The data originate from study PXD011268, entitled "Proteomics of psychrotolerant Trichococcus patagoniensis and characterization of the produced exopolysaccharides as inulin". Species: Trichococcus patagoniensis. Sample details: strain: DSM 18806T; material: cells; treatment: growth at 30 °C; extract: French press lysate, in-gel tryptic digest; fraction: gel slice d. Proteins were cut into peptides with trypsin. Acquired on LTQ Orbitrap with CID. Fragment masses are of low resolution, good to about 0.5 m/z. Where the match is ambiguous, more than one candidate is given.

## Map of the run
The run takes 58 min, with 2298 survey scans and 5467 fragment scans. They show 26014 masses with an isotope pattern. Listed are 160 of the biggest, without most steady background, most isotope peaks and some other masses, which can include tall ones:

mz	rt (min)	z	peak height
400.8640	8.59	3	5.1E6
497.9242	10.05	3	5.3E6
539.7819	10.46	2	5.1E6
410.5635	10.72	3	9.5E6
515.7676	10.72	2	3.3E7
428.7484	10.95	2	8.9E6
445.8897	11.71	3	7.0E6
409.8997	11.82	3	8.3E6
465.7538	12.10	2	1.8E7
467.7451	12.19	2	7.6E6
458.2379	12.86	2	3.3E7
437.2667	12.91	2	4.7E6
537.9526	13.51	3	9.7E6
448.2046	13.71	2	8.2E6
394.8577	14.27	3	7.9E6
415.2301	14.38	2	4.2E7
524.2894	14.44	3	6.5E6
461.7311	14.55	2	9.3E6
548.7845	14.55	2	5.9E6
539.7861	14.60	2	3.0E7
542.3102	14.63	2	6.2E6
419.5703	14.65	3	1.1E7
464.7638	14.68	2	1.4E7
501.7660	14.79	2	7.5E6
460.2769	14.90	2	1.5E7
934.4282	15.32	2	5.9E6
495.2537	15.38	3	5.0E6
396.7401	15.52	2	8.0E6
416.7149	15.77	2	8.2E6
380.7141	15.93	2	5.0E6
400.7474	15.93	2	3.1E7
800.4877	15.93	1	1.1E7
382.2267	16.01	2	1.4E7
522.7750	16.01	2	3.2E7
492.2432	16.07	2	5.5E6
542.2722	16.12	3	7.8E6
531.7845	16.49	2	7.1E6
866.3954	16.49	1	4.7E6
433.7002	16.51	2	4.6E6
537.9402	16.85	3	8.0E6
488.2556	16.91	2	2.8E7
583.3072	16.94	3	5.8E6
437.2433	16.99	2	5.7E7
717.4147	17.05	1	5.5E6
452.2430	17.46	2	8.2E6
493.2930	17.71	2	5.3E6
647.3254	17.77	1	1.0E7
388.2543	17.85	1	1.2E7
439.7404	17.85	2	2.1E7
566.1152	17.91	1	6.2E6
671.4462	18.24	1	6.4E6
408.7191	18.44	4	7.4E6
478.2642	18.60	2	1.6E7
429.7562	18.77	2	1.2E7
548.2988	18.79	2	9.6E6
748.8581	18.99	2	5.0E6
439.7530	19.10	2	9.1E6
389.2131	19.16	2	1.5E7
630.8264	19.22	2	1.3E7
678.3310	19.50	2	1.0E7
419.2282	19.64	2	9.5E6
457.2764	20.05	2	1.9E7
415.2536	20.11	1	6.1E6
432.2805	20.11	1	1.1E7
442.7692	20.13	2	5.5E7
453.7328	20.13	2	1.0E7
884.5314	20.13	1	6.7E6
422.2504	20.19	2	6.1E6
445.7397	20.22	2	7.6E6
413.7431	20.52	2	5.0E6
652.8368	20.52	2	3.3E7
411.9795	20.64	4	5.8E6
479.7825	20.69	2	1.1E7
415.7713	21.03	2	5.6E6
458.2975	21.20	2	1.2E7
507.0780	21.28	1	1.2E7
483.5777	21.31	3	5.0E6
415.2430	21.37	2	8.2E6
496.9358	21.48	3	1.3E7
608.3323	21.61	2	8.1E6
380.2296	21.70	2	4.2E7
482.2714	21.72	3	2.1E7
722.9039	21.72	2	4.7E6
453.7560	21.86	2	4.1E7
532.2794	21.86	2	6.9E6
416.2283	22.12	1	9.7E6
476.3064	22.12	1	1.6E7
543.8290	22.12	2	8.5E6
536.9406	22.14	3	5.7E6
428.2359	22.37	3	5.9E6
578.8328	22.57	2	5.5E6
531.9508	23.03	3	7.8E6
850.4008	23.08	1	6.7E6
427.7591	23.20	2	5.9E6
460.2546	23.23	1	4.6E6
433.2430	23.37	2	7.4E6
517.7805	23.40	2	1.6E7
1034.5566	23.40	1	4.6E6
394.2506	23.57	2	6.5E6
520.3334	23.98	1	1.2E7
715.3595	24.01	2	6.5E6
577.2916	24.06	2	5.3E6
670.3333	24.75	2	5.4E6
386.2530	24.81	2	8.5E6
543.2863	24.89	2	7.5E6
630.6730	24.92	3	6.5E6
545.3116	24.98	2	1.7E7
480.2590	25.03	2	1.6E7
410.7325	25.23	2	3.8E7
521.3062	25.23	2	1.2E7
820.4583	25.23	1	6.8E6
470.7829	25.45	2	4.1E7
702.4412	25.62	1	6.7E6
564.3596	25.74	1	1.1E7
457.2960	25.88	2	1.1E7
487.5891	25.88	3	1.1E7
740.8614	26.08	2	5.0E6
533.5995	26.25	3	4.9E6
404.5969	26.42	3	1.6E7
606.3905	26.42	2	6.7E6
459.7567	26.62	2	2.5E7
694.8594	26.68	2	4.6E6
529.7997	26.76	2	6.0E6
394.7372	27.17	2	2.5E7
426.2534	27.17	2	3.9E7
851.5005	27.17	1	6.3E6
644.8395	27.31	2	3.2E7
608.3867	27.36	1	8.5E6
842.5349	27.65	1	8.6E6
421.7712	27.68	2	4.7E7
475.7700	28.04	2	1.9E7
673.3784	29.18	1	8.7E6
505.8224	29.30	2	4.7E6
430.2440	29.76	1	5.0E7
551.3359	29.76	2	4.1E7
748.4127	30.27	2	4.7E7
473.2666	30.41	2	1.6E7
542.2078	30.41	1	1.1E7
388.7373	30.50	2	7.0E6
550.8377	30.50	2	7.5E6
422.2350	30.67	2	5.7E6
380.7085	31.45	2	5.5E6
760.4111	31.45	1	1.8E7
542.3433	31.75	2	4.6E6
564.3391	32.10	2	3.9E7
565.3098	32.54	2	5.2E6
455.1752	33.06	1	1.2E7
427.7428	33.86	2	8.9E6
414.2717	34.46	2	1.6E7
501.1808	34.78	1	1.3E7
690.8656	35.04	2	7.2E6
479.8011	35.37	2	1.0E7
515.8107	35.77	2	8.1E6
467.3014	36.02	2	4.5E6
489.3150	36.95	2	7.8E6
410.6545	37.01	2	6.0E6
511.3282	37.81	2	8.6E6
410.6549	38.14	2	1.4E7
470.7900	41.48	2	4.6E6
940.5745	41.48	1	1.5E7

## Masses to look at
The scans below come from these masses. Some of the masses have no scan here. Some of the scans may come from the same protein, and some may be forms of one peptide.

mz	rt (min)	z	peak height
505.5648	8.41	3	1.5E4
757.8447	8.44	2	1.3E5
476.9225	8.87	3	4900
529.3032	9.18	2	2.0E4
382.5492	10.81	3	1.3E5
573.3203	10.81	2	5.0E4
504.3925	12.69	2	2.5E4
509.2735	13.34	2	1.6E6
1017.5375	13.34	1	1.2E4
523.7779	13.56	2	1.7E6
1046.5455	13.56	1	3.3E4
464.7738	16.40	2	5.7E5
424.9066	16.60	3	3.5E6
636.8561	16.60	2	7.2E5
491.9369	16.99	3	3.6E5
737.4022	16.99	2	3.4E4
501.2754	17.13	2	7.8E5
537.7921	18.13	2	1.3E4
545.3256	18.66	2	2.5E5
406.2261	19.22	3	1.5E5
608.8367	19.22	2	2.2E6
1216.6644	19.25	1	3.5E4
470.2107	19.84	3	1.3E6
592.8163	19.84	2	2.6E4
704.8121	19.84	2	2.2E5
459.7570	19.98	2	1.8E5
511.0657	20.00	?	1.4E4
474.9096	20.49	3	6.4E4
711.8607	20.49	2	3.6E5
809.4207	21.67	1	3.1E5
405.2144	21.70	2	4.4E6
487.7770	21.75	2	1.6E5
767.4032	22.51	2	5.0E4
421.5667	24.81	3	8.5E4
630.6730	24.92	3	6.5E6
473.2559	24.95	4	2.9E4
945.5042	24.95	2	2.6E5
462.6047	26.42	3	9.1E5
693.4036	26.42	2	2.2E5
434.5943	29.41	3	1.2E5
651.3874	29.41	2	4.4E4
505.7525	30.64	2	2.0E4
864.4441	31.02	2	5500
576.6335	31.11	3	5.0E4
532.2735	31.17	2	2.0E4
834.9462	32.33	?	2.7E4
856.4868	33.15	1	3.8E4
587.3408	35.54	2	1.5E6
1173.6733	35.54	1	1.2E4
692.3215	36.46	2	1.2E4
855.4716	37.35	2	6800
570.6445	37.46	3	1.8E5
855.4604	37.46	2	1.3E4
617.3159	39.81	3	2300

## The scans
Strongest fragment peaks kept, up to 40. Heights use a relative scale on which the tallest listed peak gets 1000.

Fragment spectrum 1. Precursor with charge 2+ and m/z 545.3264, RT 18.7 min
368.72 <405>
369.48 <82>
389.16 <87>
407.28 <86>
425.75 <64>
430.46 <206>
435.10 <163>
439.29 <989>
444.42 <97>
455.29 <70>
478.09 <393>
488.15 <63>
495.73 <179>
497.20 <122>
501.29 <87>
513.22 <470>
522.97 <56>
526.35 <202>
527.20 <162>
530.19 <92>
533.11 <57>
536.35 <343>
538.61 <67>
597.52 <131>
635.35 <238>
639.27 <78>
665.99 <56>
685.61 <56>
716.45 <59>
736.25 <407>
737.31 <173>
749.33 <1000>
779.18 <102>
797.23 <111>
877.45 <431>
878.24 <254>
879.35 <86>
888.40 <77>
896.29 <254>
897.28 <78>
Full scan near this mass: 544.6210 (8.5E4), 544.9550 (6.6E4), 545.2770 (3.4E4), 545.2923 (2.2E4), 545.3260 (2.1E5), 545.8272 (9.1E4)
Sequence: VIKNSLM(+15.99)IR
Confidence: 99%
Other possibilities: nothing close
From: Large ribosomal subunit protein uL10 (rplJ, A0A2T5IJD6)
Matched peaks: 435.10 [y3] | 635.35 [y5] | 749.33 [y6] | 877.45 [y7] | 439.29 [y7++] | 495.73 [y8++] | 455.29 [b4] | 536.35 [precursor-H2O++]

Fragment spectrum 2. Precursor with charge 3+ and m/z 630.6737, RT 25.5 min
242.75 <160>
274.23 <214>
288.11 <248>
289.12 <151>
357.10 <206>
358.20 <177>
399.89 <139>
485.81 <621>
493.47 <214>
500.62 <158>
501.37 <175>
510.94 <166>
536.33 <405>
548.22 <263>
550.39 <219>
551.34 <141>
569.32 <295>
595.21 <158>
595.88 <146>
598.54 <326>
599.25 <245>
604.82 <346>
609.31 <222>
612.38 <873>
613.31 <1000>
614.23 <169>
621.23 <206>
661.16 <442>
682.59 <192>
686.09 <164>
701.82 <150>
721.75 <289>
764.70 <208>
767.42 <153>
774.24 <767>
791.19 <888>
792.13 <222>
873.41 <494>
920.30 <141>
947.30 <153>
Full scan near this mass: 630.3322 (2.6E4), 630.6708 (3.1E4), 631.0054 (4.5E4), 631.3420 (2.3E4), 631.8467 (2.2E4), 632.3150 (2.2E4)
Sequence: IDKIVINM(+15.99)GVGDAVSNTK
Confidence: 99%
Other possibilities: nothing close
From: Large ribosomal subunit protein uL5 (rplE, A0A2T5IP92)
Matched peaks: 548.22 [y5] | 791.19 [y8] | 947.30 [y10] | 604.82 [y12++] | 661.16 [y13++] | 767.42 [y15++] | 357.10 [b3] | 569.32 [b5] | 500.62 [b9++] | 550.39 [b10++] | 764.70 [b15++] | 595.88 [y12-H2O++] | 701.82 [y14-H2O++] | 792.13 [y8 isotope]

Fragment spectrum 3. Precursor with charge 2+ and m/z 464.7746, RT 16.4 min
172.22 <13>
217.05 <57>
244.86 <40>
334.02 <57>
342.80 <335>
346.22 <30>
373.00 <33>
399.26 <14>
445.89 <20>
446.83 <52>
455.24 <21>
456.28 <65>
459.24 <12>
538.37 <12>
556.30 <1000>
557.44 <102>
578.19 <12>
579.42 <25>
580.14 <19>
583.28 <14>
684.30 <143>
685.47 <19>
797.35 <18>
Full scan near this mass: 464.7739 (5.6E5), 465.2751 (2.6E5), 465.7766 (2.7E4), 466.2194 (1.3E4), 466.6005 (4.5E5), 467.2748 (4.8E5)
Sequence: MLKPLGNR
Confidence: 99%
Other possibilities: nothing close
From: Co-chaperonin GroES (groES, A0A2T5I8C8)
Matched peaks: 346.22 [y3] | 556.30 [y5] | 684.30 [y6] | 342.80 [y6++] | 244.86 [b2] | 373.00 [b3] | 583.28 [b5] | 217.05 [a2] | 557.44 [y5 isotope] | 685.47 [y6 isotope]

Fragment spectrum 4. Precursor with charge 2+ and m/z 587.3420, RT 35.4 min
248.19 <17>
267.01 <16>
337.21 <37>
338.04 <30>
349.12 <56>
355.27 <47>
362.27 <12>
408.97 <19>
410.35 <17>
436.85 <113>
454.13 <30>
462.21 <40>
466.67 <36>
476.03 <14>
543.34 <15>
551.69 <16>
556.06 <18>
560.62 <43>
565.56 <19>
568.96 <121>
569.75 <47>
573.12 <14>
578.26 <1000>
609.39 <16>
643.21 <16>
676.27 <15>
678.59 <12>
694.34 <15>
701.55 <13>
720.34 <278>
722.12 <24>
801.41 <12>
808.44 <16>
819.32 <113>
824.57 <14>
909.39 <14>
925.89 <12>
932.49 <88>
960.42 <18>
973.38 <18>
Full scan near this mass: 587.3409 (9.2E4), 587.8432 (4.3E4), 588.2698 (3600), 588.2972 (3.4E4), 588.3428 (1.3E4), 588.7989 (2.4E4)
Sequence: QLLVEELTTK
Confidence: 99%
Other possibilities: nothing close
From: Large ribosomal subunit protein uL10 (rplJ, A0A2T5IJD6)
Matched peaks: 349.12 [y3] | 462.21 [y4] | 720.34 [y6] | 819.32 [y7] | 932.49 [y8] | 466.67 [y8++] | 355.27 [b3] | 454.13 [b4] | 337.21 [b3-H2O] | 578.26 [precursor-H2O++]

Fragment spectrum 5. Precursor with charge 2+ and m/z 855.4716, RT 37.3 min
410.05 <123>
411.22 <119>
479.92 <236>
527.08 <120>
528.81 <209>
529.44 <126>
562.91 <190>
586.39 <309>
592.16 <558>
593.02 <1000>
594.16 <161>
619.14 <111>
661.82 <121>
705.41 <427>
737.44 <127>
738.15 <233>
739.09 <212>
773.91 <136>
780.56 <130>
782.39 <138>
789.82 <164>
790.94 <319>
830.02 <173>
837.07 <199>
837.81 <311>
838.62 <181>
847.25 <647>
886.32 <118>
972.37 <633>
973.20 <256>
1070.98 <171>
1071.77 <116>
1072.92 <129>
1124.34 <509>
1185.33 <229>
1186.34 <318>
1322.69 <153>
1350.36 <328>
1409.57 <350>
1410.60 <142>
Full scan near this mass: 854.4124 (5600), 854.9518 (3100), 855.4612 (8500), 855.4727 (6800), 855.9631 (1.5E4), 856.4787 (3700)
Sequence: NSVSHNVSALDLLNVK
Confidence: 90%
Other possibilities: nothing close
From: Aldehyde-alcohol dehydrogenase (C8U37_1337, A0A2T5I843)
Matched peaks: 586.39 [y5] | 972.37 [y9] | 593.02 [y11++] | 1322.69 [y12] | 661.82 [y12++] | 1409.57 [y13] | 705.41 [y13++] | 738.15 [b7] | 1124.34 [b11] | 619.14 [b12++] | 782.39 [b15++] | 847.25 [precursor-NH3++] | 973.20 [y9 isotope] | 1410.60 [y13 isotope]

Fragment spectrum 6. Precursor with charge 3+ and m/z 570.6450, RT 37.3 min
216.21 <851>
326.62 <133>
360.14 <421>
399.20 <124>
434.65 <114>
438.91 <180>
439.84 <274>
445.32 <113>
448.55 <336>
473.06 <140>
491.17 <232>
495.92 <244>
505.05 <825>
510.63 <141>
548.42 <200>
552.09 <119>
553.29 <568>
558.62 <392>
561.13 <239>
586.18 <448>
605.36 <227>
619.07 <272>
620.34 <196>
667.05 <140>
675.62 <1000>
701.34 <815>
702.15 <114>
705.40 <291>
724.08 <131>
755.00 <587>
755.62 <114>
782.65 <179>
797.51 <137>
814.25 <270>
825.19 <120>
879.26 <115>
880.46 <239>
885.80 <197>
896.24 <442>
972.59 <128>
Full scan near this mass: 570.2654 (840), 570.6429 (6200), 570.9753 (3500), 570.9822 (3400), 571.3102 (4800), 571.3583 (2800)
The same neutral mass as scan 5, at another charge and at about the same time. Recurring here: that scan's b12++, b15++, y5, y9 and y13++.
Sequence: NSVSHNVSALDLLNVK
Confidence: 99%
Other possibilities: nothing close
From: Aldehyde-alcohol dehydrogenase (C8U37_1337, A0A2T5I843)
Matched peaks: 360.14 [y3] | 473.06 [y4] | 586.18 [y5] | 701.34 [y6] | 814.25 [y7] | 972.59 [y9] | 705.40 [y13++] | 755.00 [y14++] | 825.19 [b8] | 896.24 [b9] | 448.55 [b9++] | 505.05 [b10++] | 619.07 [b12++] | 675.62 [b13++] | 782.65 [b15++] | 439.84 [b9-H2O++] | 702.15 [y6 isotope]

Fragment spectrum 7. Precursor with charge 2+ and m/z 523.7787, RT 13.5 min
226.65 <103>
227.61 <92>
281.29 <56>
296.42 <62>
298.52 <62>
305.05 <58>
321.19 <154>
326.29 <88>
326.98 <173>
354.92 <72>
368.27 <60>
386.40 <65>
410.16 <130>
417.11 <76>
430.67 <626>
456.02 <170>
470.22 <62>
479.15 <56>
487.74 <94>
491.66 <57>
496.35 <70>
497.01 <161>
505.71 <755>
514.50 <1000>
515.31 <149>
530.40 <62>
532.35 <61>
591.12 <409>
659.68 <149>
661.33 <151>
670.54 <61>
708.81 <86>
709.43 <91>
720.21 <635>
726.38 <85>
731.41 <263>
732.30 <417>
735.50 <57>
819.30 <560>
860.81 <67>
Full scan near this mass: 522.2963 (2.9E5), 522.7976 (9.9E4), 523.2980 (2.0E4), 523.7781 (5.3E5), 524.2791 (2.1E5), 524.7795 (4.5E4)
Sequence: GGIVEGNVSSK
Confidence: 90%
Other possibilities: nothing close
From: Large ribosomal subunit protein uL10 (rplJ, A0A2T5IJD6)
Matched peaks: 321.19 [y3] | 591.12 [y6] | 720.21 [y7] | 819.30 [y8] | 410.16 [y8++] | 326.98 [b4] | 456.02 [b5] | 726.38 [b8] | 514.50 [precursor-H2O++]

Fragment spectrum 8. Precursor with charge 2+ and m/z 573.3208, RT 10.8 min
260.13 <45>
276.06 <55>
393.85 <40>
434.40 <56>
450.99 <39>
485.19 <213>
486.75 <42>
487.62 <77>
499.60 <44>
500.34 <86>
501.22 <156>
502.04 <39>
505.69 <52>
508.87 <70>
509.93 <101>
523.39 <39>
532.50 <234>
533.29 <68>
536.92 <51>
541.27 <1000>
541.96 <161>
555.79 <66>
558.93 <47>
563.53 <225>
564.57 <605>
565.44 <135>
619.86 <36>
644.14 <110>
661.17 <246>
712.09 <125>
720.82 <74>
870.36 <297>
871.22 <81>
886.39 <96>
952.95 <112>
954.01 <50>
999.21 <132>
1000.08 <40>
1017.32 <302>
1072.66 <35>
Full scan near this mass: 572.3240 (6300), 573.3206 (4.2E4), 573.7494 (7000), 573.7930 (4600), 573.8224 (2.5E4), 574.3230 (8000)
Sequence: KM(+15.99)SAVQPQIK
Confidence: 99%
Other possibilities: nothing close
From: Membrane protein insertase YidC (yidC, A0A2T5IIH7)
Matched peaks: 260.13 [y2] | 485.19 [y4] | 712.09 [y6] | 870.36 [y8] | 1017.32 [y9] | 276.06 [b2] | 661.17 [b6] | 886.39 [b8] | 999.21 [b9] | 644.14 [b6-NH3] | 500.34 [b9++ or y9-H2O++] | 564.57 [precursor-H2O++] | 871.22 [y8 isotope] | 1000.08 [b9 isotope]

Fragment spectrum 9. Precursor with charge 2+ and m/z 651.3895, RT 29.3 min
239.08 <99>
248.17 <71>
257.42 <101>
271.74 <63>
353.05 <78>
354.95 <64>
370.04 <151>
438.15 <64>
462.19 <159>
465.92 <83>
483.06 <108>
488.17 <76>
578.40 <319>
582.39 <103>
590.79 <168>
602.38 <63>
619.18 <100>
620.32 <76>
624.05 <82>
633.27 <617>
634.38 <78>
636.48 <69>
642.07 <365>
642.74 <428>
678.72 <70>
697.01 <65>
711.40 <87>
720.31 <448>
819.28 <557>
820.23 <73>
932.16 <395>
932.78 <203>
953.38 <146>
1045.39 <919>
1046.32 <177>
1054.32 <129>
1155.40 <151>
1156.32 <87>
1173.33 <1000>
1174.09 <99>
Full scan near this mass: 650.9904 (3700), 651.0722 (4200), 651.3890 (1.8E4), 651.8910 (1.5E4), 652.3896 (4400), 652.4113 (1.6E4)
Compared with scan 4, the neutral mass is about 128.10 Da heavier. The peaks in common include that scan's y4, y6, y7 and y8. Moved by the same mass: that scan's b3 to 483.06 (b4 here), b4 to 582.39 (b5 here).
Sequence: KQLLVEELTTK
Confidence: 99%
Other possibilities: nothing close
From: Large ribosomal subunit protein uL10 (rplJ, A0A2T5IJD6)
Matched peaks: 248.17 [y2] | 462.19 [y4] | 720.31 [y6] | 819.28 [y7] | 932.16 [y8] | 1045.39 [y9] | 1173.33 [y10] | 370.04 [b3] | 483.06 [b4] | 582.39 [b5] | 711.40 [b6] | 953.38 [b8] | 1054.32 [b9] | 1155.40 [b10] | 239.08 [b2-H2O] | 353.05 [b3-NH3] | 578.40 [b10++ or y10-H2O++] | 642.07 [precursor-H2O++] | 820.23 [y7 isotope] | 1046.32 [y9 isotope] | 1156.32 [b10 isotope]

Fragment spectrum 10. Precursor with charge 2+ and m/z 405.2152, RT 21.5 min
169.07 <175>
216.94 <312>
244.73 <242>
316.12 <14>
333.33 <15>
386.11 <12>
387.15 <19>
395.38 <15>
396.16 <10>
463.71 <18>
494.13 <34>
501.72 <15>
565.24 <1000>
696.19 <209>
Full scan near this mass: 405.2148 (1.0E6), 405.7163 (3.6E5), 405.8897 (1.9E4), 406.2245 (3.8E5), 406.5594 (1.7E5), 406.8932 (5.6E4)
Sequence: IMAEFAK
Confidence: 98%
Other possibilities: nothing close
From: Large ribosomal subunit protein uL10 (rplJ, A0A2T5IJD6)
Matched peaks: 494.13 [y4] | 565.24 [y5] | 696.19 [y6] | 216.94 [a2]

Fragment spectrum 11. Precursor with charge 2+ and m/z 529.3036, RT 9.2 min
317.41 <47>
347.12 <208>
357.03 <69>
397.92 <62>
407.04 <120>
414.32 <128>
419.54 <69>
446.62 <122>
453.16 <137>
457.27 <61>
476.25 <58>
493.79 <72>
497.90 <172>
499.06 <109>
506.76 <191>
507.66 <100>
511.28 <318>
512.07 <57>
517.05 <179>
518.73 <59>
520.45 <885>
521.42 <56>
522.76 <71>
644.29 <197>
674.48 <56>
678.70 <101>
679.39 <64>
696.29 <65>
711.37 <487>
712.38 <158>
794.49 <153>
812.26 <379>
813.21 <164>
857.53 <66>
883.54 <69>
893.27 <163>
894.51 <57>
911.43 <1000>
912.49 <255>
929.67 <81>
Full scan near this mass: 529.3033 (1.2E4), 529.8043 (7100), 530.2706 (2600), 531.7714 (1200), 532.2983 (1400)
Sequence: no reliable match

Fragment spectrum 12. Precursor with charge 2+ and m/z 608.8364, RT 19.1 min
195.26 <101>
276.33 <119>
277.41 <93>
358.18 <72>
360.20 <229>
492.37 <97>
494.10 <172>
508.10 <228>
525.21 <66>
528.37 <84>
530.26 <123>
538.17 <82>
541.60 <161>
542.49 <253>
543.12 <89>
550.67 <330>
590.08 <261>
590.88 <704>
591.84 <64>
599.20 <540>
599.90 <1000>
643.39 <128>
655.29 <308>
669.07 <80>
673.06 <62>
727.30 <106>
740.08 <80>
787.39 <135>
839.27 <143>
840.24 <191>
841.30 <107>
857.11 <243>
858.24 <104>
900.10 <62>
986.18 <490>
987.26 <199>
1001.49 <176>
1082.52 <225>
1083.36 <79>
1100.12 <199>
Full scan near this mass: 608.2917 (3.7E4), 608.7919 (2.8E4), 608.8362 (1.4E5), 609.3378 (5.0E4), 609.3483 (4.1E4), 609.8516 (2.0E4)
Sequence: SQTGTVIAVGAGR
Confidence: 90%
Other possibilities: nothing close
From: Co-chaperonin GroES (groES, A0A2T5I8C8)
Matched peaks: 360.20 [y4] | 530.26 [y6] | 643.39 [y7] | 1001.49 [y11] | 492.37 [y11-H2O++] | 599.90 [precursor-H2O++]

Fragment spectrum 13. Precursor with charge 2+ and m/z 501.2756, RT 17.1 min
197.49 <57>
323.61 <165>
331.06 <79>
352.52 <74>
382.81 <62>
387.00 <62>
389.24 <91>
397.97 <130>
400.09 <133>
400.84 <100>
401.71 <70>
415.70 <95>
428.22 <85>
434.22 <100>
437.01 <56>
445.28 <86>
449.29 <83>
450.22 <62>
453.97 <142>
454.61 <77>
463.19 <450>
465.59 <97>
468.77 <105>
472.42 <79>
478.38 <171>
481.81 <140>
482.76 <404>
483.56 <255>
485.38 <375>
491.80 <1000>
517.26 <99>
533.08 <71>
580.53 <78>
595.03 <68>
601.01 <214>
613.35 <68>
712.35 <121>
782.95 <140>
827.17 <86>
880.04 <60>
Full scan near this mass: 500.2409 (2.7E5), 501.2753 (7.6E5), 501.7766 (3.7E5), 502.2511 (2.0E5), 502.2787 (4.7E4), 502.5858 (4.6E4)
Relative to scan 8, this peptide measures about 144.09 Da lighter. The peaks in common include that scan's y4 and y6. Moved by the same mass: scan 8's b6 to 517.26 (b5 here).
Sequence: MSAVQPQIK
Confidence: 90%
Other possibilities: nothing close
From: Membrane protein insertase YidC (yidC, A0A2T5IIH7)
Matched peaks: 485.38 [y4] | 613.35 [y5] | 712.35 [y6] | 389.24 [b4] | 517.26 [b5] | 491.80 [precursor-H2O++]

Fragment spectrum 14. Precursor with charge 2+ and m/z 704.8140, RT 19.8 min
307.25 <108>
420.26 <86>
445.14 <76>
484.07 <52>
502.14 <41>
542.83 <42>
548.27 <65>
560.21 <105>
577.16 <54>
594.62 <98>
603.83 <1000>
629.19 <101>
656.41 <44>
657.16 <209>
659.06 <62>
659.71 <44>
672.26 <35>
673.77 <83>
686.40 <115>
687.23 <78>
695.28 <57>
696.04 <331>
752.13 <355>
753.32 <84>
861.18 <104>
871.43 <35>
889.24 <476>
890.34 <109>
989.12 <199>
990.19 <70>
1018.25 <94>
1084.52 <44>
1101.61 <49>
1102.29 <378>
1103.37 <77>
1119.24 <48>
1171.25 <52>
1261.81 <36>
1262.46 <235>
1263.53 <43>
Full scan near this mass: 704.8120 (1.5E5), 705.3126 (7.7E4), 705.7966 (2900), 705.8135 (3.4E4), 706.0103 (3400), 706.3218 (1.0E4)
Sequence: SDSTEHGFQLC(+57.02)K
Confidence: 99%
Other possibilities: nothing close
From: Aldehyde-alcohol dehydrogenase (C8U37_1337, A0A2T5I843)
Matched peaks: 307.25 [y2] | 420.26 [y3] | 548.27 [y4] | 695.28 [y5] | 752.13 [y6] | 889.24 [y7] | 445.14 [y7++] | 1018.25 [y8] | 1119.24 [y9] | 560.21 [y9++] | 603.83 [y10++] | 657.16 [b6] | 861.18 [b8] | 989.12 [b9] | 1102.29 [b10] | 1262.46 [b11] | 594.62 [y10-H2O++] | 502.14 [b5-H2O] | 1084.52 [b10-H2O] | 629.19 [a6] | 696.04 [precursor-H2O++] | 753.32 [y6 isotope] | 890.34 [y7 isotope] | 990.19 [b9 isotope] | 1103.37 [b10 isotope] | 1263.53 [b11 isotope]

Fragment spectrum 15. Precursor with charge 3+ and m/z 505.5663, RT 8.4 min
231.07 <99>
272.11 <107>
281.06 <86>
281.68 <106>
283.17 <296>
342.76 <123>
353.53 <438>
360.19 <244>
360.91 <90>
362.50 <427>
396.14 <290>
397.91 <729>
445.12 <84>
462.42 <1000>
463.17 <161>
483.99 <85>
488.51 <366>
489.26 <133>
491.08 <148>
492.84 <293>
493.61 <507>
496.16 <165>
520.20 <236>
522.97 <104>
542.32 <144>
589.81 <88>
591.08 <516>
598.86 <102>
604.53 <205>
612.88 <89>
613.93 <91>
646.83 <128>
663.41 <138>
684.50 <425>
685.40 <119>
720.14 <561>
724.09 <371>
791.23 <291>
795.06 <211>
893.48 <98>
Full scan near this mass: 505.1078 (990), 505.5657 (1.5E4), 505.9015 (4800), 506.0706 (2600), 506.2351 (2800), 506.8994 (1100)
Sequence: LTM(+15.99)M(+15.99)SQAEANSATK
Confidence: 90%
Other possibilities: nothing close
From: Membrane protein insertase YidC (yidC, A0A2T5IIH7)
Matched peaks: 520.20 [y5] | 591.08 [y6] | 720.14 [y7] | 360.91 [y7++] | 791.23 [y8] | 396.14 [y8++] | 724.09 [b6] | 795.06 [b7] | 397.91 [b7++] | 462.42 [b8++] | 598.86 [b11++] | 684.50 [b13++] | 491.08 [b4-H2O] | 489.26 [b9-H2O++] | 589.81 [b11-H2O++]

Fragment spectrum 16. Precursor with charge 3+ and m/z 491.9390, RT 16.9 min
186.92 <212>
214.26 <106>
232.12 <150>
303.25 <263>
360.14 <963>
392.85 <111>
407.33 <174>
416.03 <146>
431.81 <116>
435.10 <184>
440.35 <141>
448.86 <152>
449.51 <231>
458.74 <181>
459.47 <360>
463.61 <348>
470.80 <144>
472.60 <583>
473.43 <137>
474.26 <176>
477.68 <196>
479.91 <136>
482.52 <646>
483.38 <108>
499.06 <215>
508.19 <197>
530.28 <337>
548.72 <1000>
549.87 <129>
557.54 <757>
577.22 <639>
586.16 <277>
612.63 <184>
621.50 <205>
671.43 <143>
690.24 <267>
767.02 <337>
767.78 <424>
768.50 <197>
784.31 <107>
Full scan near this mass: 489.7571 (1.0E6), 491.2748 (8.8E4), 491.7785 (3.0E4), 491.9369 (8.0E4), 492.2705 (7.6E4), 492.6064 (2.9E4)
Sequence: EKSQTGTVIAVGAGR
Confidence: 99%
Other possibilities: nothing close
From: Co-chaperonin GroES (groES, A0A2T5I8C8)
Matched peaks: 232.12 [y2] | 303.25 [y3] | 360.14 [y4] | 459.47 [y5] | 530.28 [y6] | 472.60 [b9++] | 508.19 [b10++] | 407.33 [b8-H2O++]

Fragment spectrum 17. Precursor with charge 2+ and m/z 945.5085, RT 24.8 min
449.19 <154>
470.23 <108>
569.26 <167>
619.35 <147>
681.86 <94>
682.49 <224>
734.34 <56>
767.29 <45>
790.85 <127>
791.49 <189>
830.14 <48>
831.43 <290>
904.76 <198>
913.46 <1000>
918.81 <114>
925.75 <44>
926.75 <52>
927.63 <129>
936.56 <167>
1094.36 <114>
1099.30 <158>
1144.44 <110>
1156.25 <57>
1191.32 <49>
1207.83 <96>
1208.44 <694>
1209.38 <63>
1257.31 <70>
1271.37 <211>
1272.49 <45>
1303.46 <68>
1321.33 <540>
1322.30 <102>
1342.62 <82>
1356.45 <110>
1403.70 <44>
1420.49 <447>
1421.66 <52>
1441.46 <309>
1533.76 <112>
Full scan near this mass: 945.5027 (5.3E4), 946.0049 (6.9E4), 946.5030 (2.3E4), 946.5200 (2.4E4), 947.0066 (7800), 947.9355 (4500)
The same neutral mass as scan 2, in a different charge state. Recurring here: scan 2's b5, y8 and y15++.
Sequence: IDKIVINM(+15.99)GVGDAVSNTK
Confidence: 99%
Other possibilities: nothing close
From: Large ribosomal subunit protein uL5 (rplE, A0A2T5IP92)
Matched peaks: 449.19 [y4] | 619.35 [y6] | 734.34 [y7] | 791.49 [y8] | 1094.36 [y11] | 1208.44 [y12] | 1321.33 [y13] | 1420.49 [y14] | 1533.76 [y15] | 767.29 [y15++] | 831.43 [y16++] | 470.23 [b4] | 569.26 [b5] | 682.49 [b6] | 1099.30 [b10] | 1271.37 [b12] | 1342.62 [b13] | 1441.46 [b14] | 1191.32 [y12-NH3] | 1303.46 [y13-H2O] | 1403.70 [y14-NH3] | 936.56 [precursor-H2O++] | 1209.38 [y12 isotope] | 1272.49 [b12 isotope] | 1322.30 [y13 isotope] | 1421.66 [y14 isotope]

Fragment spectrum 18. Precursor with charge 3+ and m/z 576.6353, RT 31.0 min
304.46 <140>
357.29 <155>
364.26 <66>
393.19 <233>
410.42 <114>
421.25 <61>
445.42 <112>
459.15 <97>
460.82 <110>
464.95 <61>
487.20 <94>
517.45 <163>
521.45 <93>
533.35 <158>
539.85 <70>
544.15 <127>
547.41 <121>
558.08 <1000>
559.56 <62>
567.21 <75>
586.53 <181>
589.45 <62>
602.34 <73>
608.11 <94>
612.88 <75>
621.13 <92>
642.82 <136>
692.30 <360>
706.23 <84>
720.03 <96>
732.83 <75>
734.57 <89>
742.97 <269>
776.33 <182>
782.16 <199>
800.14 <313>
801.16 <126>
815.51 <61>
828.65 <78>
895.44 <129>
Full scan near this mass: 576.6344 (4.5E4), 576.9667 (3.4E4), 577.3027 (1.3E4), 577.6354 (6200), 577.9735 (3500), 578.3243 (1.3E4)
Sequence: AGDTVLFEKYAGTEVK
Confidence: 99%
Other possibilities: nothing close
From: Co-chaperonin GroES (groES, A0A2T5I8C8)
Matched peaks: 533.35 [y5] | 895.44 [y8] | 586.53 [y10++] | 642.82 [y11++] | 692.30 [y12++] | 742.97 [y13++] | 800.14 [y14++] | 357.29 [y3-H2O] | 459.15 [y4-NH3] | 815.51 [b8-H2O] | 589.45 [b11-H2O++] | 732.83 [b14-H2O++]

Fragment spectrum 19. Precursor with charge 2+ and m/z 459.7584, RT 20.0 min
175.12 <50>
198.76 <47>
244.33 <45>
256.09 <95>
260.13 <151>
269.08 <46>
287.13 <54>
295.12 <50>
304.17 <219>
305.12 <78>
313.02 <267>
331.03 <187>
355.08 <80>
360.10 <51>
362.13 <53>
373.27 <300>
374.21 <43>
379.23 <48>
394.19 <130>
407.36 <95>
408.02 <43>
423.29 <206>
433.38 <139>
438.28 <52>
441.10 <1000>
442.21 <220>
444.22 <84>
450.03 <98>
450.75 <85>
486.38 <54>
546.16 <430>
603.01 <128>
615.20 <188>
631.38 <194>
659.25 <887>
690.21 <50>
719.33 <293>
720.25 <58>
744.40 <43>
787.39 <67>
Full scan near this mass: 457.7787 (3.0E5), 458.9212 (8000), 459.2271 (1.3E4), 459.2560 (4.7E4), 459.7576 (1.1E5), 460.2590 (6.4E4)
Sequence: MKLLEER
Confidence: 99%
Other possibilities: nothing close
From: Xanthine phosphoribosyltransferase (xpt, A0A2T5IRA1)
Matched peaks: 175.12 [y1] | 304.17 [y2] | 433.38 [y3] | 546.16 [y4] | 659.25 [y5] | 787.39 [y6] | 394.19 [y6++] | 260.13 [b2] | 373.27 [b3] | 486.38 [b4] | 615.20 [b5] | 744.40 [b6] | 287.13 [y2-NH3] | 355.08 [b3-H2O] | 450.75 [precursor-H2O++] | 374.21 [b3 isotope]

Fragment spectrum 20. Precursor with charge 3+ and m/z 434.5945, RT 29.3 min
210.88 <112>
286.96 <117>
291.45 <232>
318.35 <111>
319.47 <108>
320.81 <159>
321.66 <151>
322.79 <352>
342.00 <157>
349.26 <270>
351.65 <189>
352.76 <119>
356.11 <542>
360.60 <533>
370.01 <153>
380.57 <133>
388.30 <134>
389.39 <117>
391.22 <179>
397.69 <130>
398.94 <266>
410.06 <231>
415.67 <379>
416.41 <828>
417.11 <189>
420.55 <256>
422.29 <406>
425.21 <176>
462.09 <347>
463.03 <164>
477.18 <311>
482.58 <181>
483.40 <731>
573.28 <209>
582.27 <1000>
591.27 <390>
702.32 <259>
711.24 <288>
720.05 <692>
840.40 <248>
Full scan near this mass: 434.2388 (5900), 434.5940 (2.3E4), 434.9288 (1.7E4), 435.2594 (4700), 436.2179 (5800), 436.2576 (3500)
The same neutral mass as scan 9, at another charge and at about the same time. Shared peaks include that scan's b3, b4, b5, b6, y4 and y6.
Sequence: KQLLVEELTTK
Confidence: 99%
Other possibilities: nothing close
From: Large ribosomal subunit protein uL10 (rplJ, A0A2T5IJD6)
Matched peaks: 349.26 [y3] | 462.09 [y4] | 591.27 [y5] | 720.05 [y6] | 360.60 [y6++] | 410.06 [y7++] | 370.01 [b3] | 483.40 [b4] | 582.27 [b5] | 711.24 [b6] | 356.11 [b6++] | 840.40 [b7] | 420.55 [b7++] | 477.18 [b8++]

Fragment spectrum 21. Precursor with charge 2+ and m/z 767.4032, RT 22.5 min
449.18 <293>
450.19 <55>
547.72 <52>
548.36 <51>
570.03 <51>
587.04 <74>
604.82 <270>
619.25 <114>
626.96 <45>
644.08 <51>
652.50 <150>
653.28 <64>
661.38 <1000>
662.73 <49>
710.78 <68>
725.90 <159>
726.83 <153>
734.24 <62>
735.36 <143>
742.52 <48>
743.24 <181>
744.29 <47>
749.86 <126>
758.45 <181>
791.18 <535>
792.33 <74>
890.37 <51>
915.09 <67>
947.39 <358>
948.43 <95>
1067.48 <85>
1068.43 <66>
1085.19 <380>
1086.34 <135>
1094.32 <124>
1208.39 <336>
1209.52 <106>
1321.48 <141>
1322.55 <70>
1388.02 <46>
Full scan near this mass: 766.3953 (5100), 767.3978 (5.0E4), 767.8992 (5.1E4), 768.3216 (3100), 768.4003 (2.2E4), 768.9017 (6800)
Compared with scan 2, the neutral mass is about 356.21 Da lighter. Shared peaks include scan 2's y8, y10, y12++ and y13++.
Sequence: IVINM(+15.99)GVGDAVSNTK
Confidence: 99%
Other possibilities: nothing close
From: Large ribosomal subunit protein uL5 (rplE, A0A2T5IP92)
Matched peaks: 449.18 [y4] | 619.25 [y6] | 734.24 [y7] | 791.18 [y8] | 890.37 [y9] | 947.39 [y10] | 1094.32 [y11] | 547.72 [y11++] | 1208.39 [y12] | 604.82 [y12++] | 1321.48 [y13] | 661.38 [y13++] | 710.78 [y14++] | 587.04 [b5] | 644.08 [b6] | 743.24 [b7] | 915.09 [b9] | 1085.19 [b11] | 570.03 [b5-NH3] | 626.96 [b6-NH3] | 1067.48 [b11-H2O] | 758.45 [precursor-H2O++] | 450.19 [y4 isotope] | 744.29 [b7 isotope] | 792.33 [y8 isotope] | 948.43 [y10 isotope] | 1086.34 [b11 isotope] | 1209.52 [y12 isotope] | 1322.55 [y13 isotope]

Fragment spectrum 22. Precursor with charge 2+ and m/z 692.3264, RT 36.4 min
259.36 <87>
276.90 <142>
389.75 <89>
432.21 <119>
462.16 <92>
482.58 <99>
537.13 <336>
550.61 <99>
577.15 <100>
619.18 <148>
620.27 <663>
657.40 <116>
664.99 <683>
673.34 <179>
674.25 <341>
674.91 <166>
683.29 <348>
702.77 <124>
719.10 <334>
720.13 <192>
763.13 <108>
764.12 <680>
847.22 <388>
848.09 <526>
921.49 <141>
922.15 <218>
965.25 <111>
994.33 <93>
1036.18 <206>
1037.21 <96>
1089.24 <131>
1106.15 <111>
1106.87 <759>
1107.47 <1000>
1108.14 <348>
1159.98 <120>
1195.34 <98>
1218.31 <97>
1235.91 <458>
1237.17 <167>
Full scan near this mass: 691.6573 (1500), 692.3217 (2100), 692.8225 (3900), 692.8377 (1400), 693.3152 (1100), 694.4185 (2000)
Sequence: AFENGTVQFIEE
Confidence: 99%
Other possibilities: nothing close
From: Xanthine phosphoribosyltransferase (xpt, A0A2T5IRA1)
Matched peaks: 276.90 [y2] | 389.75 [y3] | 537.13 [y4] | 664.99 [y5] | 764.12 [y6] | 922.15 [y8] | 1036.18 [y9] | 462.16 [b4] | 620.27 [b6] | 719.10 [b7] | 847.22 [b8] | 994.33 [b9] | 1107.47 [b10] | 1089.24 [b10-H2O] | 1218.31 [b11-H2O] | 683.29 [precursor-H2O++] | 720.13 [b7 isotope] | 1037.21 [y9 isotope]

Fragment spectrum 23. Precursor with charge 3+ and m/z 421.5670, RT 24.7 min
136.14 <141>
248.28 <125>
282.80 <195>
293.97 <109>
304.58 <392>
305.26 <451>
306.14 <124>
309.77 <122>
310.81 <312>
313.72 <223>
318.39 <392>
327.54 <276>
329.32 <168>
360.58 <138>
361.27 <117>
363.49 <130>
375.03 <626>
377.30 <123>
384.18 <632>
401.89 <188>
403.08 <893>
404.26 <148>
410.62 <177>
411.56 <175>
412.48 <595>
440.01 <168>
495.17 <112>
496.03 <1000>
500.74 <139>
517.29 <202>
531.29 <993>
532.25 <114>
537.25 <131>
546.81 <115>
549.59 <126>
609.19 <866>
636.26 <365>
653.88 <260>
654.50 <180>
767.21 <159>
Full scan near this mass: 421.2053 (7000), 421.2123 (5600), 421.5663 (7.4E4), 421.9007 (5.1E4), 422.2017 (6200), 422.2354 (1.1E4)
Sequence: EKLSPVLAMM(+15.99)K
Confidence: 50%
Other possibilities: EKLSPVLAM(+15.99)MK [40%]
From: Aldehyde-alcohol dehydrogenase (C8U37_1337, A0A2T5I843)
Matched peaks (top candidate): 293.97 [y2] | 496.03 [y4] | 609.19 [y5] | 305.26 [y5++] | 403.08 [y7++] | 327.54 [b6++] | 767.21 [b7] | 384.18 [b7++] | 440.01 [b4-H2O] | 375.03 [b7-H2O++] | 410.62 [b8-H2O++] | 549.59 [b10-H2O++]

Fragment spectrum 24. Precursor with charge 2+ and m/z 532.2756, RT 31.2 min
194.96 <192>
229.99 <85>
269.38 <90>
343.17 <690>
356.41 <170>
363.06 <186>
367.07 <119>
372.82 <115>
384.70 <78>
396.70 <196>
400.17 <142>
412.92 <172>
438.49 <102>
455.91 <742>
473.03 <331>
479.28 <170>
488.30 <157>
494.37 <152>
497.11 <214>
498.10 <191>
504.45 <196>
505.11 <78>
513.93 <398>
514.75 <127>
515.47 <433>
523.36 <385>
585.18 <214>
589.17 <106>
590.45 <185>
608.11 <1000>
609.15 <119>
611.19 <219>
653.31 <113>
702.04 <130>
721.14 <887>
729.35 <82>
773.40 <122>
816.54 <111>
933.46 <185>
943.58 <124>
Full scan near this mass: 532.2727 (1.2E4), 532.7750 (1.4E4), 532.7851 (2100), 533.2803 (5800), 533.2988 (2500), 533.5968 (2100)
Sequence: NDLIEQFGK
Confidence: 98%
Other possibilities: nothing close
From: Aldehyde-alcohol dehydrogenase (C8U37_1337, A0A2T5I843)
Matched peaks: 479.28 [y4] | 608.11 [y5] | 721.14 [y6] | 229.99 [b2] | 343.17 [b3] | 455.91 [b4] | 585.18 [b5] | 523.36 [precursor-H2O++] | 609.15 [y5 isotope]

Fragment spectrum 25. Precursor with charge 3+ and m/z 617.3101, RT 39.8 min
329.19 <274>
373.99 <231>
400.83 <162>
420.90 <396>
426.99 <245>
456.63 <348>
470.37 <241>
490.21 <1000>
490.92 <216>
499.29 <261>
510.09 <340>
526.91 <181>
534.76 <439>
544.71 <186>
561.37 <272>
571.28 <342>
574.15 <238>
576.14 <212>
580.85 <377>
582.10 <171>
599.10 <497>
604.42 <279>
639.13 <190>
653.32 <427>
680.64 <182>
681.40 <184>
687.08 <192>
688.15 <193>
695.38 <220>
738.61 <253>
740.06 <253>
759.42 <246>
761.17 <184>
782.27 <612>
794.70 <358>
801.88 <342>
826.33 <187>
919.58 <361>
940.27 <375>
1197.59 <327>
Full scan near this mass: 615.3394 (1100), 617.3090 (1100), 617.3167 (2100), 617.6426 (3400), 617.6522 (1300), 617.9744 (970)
Sequence: M(+15.99)LIAELPGVGAEYPMSR
Confidence: 99%
Other possibilities: nothing close
From: Aldehyde-alcohol dehydrogenase (C8U37_1337, A0A2T5I843)
Matched peaks: 490.21 [y4] | 653.32 [y5] | 782.27 [y6] | 582.10 [y11++] | 639.13 [y12++] | 738.61 [y14++] | 574.15 [b5] | 499.29 [b10++] | 534.76 [b11++] | 1197.59 [b12] | 599.10 [b12++] | 680.64 [b13++] | 794.70 [b15++]

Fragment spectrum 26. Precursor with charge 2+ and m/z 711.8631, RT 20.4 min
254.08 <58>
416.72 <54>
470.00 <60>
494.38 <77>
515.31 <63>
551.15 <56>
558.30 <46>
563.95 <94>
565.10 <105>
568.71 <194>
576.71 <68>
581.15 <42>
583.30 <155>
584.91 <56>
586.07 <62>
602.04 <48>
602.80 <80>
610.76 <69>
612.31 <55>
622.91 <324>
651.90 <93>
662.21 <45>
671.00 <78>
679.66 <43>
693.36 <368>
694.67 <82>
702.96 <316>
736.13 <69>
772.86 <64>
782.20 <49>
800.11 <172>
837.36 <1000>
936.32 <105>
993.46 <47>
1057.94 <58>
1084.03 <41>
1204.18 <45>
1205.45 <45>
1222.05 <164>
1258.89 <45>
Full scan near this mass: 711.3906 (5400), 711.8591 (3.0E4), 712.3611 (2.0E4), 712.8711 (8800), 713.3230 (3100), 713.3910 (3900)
Sequence: VTDNGVTIEM(+15.99)TVK
Confidence: 99%
Other possibilities: nothing close
From: Co-chaperonin GroES (groES, A0A2T5I8C8)
Matched peaks: 622.91 [y5] | 736.13 [y6] | 837.36 [y7] | 936.32 [y8] | 993.46 [y9] | 662.21 [y12++] | 586.07 [b6] | 800.11 [b8] | 1205.45 [y11-NH3] | 602.80 [y11-H2O++] | 470.00 [b5-NH3] | 782.20 [b8-H2O] | 702.96 [precursor-H2O++]

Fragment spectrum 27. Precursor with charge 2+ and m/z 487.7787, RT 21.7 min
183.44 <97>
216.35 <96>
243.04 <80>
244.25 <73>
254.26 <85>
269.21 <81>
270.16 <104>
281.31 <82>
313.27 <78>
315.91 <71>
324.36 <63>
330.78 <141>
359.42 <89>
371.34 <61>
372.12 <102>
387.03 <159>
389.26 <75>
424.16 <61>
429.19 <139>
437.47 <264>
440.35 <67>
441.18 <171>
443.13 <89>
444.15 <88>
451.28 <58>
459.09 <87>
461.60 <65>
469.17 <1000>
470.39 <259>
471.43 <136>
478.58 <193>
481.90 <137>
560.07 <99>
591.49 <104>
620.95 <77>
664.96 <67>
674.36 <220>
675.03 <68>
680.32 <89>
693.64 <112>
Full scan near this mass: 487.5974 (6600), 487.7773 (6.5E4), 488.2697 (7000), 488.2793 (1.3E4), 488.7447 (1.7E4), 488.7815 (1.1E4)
Sequence: none found

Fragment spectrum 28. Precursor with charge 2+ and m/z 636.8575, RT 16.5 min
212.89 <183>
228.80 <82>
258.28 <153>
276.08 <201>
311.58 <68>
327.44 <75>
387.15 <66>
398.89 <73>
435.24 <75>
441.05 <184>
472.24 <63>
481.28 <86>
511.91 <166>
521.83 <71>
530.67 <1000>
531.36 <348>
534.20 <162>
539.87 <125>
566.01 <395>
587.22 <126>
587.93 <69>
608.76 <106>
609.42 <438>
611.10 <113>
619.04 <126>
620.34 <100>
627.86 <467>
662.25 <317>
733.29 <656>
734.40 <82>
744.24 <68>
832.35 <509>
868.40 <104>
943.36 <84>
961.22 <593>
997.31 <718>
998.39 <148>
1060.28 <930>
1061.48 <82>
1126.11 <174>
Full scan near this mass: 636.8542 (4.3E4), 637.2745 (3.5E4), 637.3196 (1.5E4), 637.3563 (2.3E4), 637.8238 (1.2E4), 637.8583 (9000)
Sequence: VIVEVAKEEEK
Confidence: 99%
Other possibilities: nothing close
From: Co-chaperonin GroES (groES, A0A2T5I8C8)
Matched peaks: 276.08 [y2] | 534.20 [y4] | 662.25 [y5] | 733.29 [y6] | 832.35 [y7] | 961.22 [y8] | 481.28 [y8++] | 1060.28 [y9] | 530.67 [y9++] | 587.22 [y10++] | 212.89 [b2] | 441.05 [b4] | 539.87 [b5] | 611.10 [b6] | 868.40 [b8] | 997.31 [b9] | 387.15 [y3-H2O] | 943.36 [y8-H2O] | 472.24 [y8-H2O++] | 627.86 [precursor-H2O++] | 734.40 [y6 isotope] | 998.39 [b9 isotope]

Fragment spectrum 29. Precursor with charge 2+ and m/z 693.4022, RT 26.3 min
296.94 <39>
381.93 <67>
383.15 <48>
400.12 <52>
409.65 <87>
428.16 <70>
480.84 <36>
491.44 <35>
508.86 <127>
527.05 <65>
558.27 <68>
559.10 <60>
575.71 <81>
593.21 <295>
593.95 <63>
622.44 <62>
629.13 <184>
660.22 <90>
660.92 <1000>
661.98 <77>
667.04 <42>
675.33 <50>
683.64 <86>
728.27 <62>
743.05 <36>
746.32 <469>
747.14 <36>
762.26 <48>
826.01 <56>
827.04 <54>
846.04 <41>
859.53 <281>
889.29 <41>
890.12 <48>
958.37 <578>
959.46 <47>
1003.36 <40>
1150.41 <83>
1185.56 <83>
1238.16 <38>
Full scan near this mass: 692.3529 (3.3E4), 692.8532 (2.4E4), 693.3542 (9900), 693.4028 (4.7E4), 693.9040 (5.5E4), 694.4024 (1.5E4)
Sequence: SIGGIVLPSSAKEK
Confidence: 90%
Other possibilities: nothing close
From: Co-chaperonin GroES (groES, A0A2T5I8C8)
Matched peaks: 746.32 [y7] | 859.53 [y8] | 958.37 [y9] | 1185.56 [y12] | 593.21 [y12++] | 428.16 [b5] | 728.27 [y7-H2O] | 296.94 [b4-H2O] | 622.44 [b7-H2O] | 400.12 [a5] | 747.14 [y7 isotope] | 959.46 [y9 isotope]

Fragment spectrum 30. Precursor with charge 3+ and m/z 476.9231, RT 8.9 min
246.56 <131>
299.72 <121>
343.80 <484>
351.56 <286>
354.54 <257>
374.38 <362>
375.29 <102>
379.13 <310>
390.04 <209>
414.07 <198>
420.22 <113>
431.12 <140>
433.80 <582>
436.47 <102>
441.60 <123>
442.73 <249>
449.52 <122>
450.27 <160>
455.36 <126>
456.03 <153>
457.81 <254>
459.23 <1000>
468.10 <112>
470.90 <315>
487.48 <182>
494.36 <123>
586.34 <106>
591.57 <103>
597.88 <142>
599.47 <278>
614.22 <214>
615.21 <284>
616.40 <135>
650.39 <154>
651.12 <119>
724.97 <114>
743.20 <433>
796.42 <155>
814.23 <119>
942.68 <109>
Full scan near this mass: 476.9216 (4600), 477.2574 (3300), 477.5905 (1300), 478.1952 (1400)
Sequence: ERQEAEAQIKAR
Confidence: 99%
Other possibilities: nothing close
From: Membrane protein insertase YidC (yidC, A0A2T5IIH7)
Matched peaks: 374.38 [y3] | 487.48 [y4] | 615.21 [y5] | 343.80 [y6++] | 650.39 [y11++] | 433.80 [y11+++] | 414.07 [b3] | 614.22 [b5] | 743.20 [b6] | 814.23 [b7] | 470.90 [precursor-H2O+++] | 375.29 [y3 isotope] | 616.40 [y5 isotope]

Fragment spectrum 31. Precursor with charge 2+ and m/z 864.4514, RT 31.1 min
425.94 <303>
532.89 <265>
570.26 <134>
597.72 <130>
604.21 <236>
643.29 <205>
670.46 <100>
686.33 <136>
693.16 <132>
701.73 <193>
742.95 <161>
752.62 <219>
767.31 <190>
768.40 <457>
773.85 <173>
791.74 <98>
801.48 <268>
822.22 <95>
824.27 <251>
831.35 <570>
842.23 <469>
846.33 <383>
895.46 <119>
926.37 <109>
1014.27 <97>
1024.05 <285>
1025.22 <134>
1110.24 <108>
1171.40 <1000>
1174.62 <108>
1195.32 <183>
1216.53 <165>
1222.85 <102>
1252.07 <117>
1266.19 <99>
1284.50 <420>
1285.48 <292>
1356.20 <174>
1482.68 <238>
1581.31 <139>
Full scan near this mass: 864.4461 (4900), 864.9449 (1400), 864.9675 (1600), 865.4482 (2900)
The same neutral mass as scan 18, at another charge and at about the same time. Recurring here: scan 18's y5, y8 and y13++.
Sequence: AGDTVLFEKYAGTEVK
Confidence: 99%
Other possibilities: nothing close
From: Co-chaperonin GroES (groES, A0A2T5I8C8)
Matched peaks: 532.89 [y5] | 604.21 [y6] | 767.31 [y7] | 895.46 [y8] | 1171.40 [y10] | 1284.50 [y11] | 742.95 [y13++] | 1195.32 [b11] | 1482.68 [b14] | 425.94 [b5-H2O] | 686.33 [b7-H2O] | 1285.48 [y11 isotope]

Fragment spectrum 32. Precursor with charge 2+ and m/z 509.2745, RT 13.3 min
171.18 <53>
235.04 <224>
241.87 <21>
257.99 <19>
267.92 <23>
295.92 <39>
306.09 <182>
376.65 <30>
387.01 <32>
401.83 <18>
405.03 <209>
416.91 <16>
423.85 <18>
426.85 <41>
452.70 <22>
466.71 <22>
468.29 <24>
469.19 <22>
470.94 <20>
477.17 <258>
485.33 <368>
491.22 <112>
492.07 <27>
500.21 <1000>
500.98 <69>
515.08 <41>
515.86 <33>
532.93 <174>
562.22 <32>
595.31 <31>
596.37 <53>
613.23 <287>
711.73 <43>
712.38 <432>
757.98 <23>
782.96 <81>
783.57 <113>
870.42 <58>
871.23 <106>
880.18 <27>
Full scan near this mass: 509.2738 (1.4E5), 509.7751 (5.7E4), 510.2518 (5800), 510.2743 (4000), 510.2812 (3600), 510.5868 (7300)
Compared with scan 13, this peptide measures about 16.00 Da heavier. Recurring here: that scan's y4 and y6. Shifted by that mass: scan 13's b4 to 405.03, b5 to 532.93.
Sequence: M(+15.99)SAVQPQIK
Confidence: 99%
Other possibilities: nothing close
From: Membrane protein insertase YidC (yidC, A0A2T5IIH7)
Matched peaks: 485.33 [y4] | 712.38 [y6] | 783.57 [y7] | 870.42 [y8] | 235.04 [b2] | 306.09 [b3] | 405.03 [b4] | 532.93 [b5] | 871.23 [b8] | 468.29 [y4-NH3] | 595.31 [y5-H2O] | 596.37 [y5-NH3] | 387.01 [b4-H2O] | 515.08 [b5-H2O] | 613.23 [y5 or b6-NH3] | 500.21 [precursor-H2O++]

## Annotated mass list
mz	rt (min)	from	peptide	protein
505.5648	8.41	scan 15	LTM(+15.99)M(+15.99)SQAEANSATK	yidC
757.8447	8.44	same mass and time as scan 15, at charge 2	LTM(+15.99)M(+15.99)SQAEANSATK	yidC
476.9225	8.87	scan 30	ERQEAEAQIKAR	yidC
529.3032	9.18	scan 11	unlabelled	-
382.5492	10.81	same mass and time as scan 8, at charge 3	KM(+15.99)SAVQPQIK	yidC
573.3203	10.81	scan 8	KM(+15.99)SAVQPQIK	yidC
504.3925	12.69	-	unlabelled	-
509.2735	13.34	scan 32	M(+15.99)SAVQPQIK	yidC
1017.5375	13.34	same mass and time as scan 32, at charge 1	M(+15.99)SAVQPQIK	yidC
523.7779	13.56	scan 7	GGIVEGNVSSK	rplJ
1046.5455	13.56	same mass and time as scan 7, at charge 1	GGIVEGNVSSK	rplJ
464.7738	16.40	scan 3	MLKPLGNR	groES
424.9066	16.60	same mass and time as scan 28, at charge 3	VIVEVAKEEEK	groES
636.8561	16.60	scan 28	VIVEVAKEEEK	groES
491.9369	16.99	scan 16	EKSQTGTVIAVGAGR	groES
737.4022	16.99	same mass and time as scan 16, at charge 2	EKSQTGTVIAVGAGR	groES
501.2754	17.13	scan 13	MSAVQPQIK	yidC
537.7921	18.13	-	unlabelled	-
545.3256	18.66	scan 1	VIKNSLM(+15.99)IR	rplJ
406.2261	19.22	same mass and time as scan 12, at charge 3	SQTGTVIAVGAGR	groES
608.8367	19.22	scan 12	SQTGTVIAVGAGR	groES
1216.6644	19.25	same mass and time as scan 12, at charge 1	SQTGTVIAVGAGR	groES
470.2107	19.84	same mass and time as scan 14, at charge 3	SDSTEHGFQLC(+57.02)K	Aldehyde-alcohol dehydrogenase (A0A2T5I843)
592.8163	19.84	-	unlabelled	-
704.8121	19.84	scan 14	SDSTEHGFQLC(+57.02)K	Aldehyde-alcohol dehydrogenase (A0A2T5I843)
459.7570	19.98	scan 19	MKLLEER	xpt
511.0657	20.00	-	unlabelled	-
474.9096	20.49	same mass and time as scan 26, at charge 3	VTDNGVTIEM(+15.99)TVK	groES
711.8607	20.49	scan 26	VTDNGVTIEM(+15.99)TVK	groES
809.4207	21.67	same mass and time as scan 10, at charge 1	IMAEFAK	rplJ
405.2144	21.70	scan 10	IMAEFAK	rplJ
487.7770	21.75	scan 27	unlabelled	-
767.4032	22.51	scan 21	IVINM(+15.99)GVGDAVSNTK	rplE
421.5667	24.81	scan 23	EKLSPVLAMM(+15.99)K (site uncertain)	Aldehyde-alcohol dehydrogenase (A0A2T5I843)
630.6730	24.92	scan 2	IDKIVINM(+15.99)GVGDAVSNTK	rplE
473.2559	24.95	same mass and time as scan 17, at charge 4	IDKIVINM(+15.99)GVGDAVSNTK	rplE
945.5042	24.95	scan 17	IDKIVINM(+15.99)GVGDAVSNTK	rplE
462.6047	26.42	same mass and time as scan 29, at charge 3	SIGGIVLPSSAKEK	groES
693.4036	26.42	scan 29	SIGGIVLPSSAKEK	groES
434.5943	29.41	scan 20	KQLLVEELTTK	rplJ
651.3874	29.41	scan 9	KQLLVEELTTK	rplJ
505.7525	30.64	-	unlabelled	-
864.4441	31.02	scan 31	AGDTVLFEKYAGTEVK	groES
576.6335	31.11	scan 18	AGDTVLFEKYAGTEVK	groES
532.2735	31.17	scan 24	NDLIEQFGK	Aldehyde-alcohol dehydrogenase (A0A2T5I843)
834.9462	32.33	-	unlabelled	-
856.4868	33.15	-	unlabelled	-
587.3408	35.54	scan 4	QLLVEELTTK	rplJ
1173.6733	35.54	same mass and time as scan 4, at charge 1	QLLVEELTTK	rplJ
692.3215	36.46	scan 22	AFENGTVQFIEE	xpt
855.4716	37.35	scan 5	NSVSHNVSALDLLNVK	Aldehyde-alcohol dehydrogenase (A0A2T5I843)
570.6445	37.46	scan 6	NSVSHNVSALDLLNVK	Aldehyde-alcohol dehydrogenase (A0A2T5I843)
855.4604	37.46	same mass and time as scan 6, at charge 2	NSVSHNVSALDLLNVK	Aldehyde-alcohol dehydrogenase (A0A2T5I843)
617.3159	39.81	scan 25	M(+15.99)LIAELPGVGAEYPMSR	Aldehyde-alcohol dehydrogenase (A0A2T5I843)

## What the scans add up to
- Scans 1, 4, 7, 9, 10 and 20: 5 peptides of Large ribosomal subunit protein uL10 (rplJ, A0A2T5IJD6). These scans cover residues 9-19, 55-63, 96-102 and 111-121 of its 166 residues.
- Scans 2, 17 and 21: 2 peptides of Large ribosomal subunit protein uL5 (rplE, A0A2T5IP92). These scans cover residues 31-48 of its 179 residues.
- Scans 3, 12, 16, 18, 26, 28, 29 and 31: 7 peptides of Co-chaperonin GroES (groES, A0A2T5I8C8). These scans cover residues 1-75 of its 94 residues.
- Scans 5, 6, 14, 23, 24 and 25: 5 peptides of Aldehyde-alcohol dehydrogenase (C8U37_1337, A0A2T5I843). These scans cover residues 332-371, 390-398 and 437-452 of its 867 residues.
- Scans 8, 13, 15, 30 and 32: 4 peptides of Membrane protein insertase YidC (yidC, A0A2T5IIH7). These scans cover residues 87-96, 188-201 and 249-260 of its 276 residues.
- Scans 19 and 22: 2 peptides of Xanthine phosphoribosyltransferase (xpt, A0A2T5IRA1). These scans cover residues 1-7 and 180-191 of its 191 residues.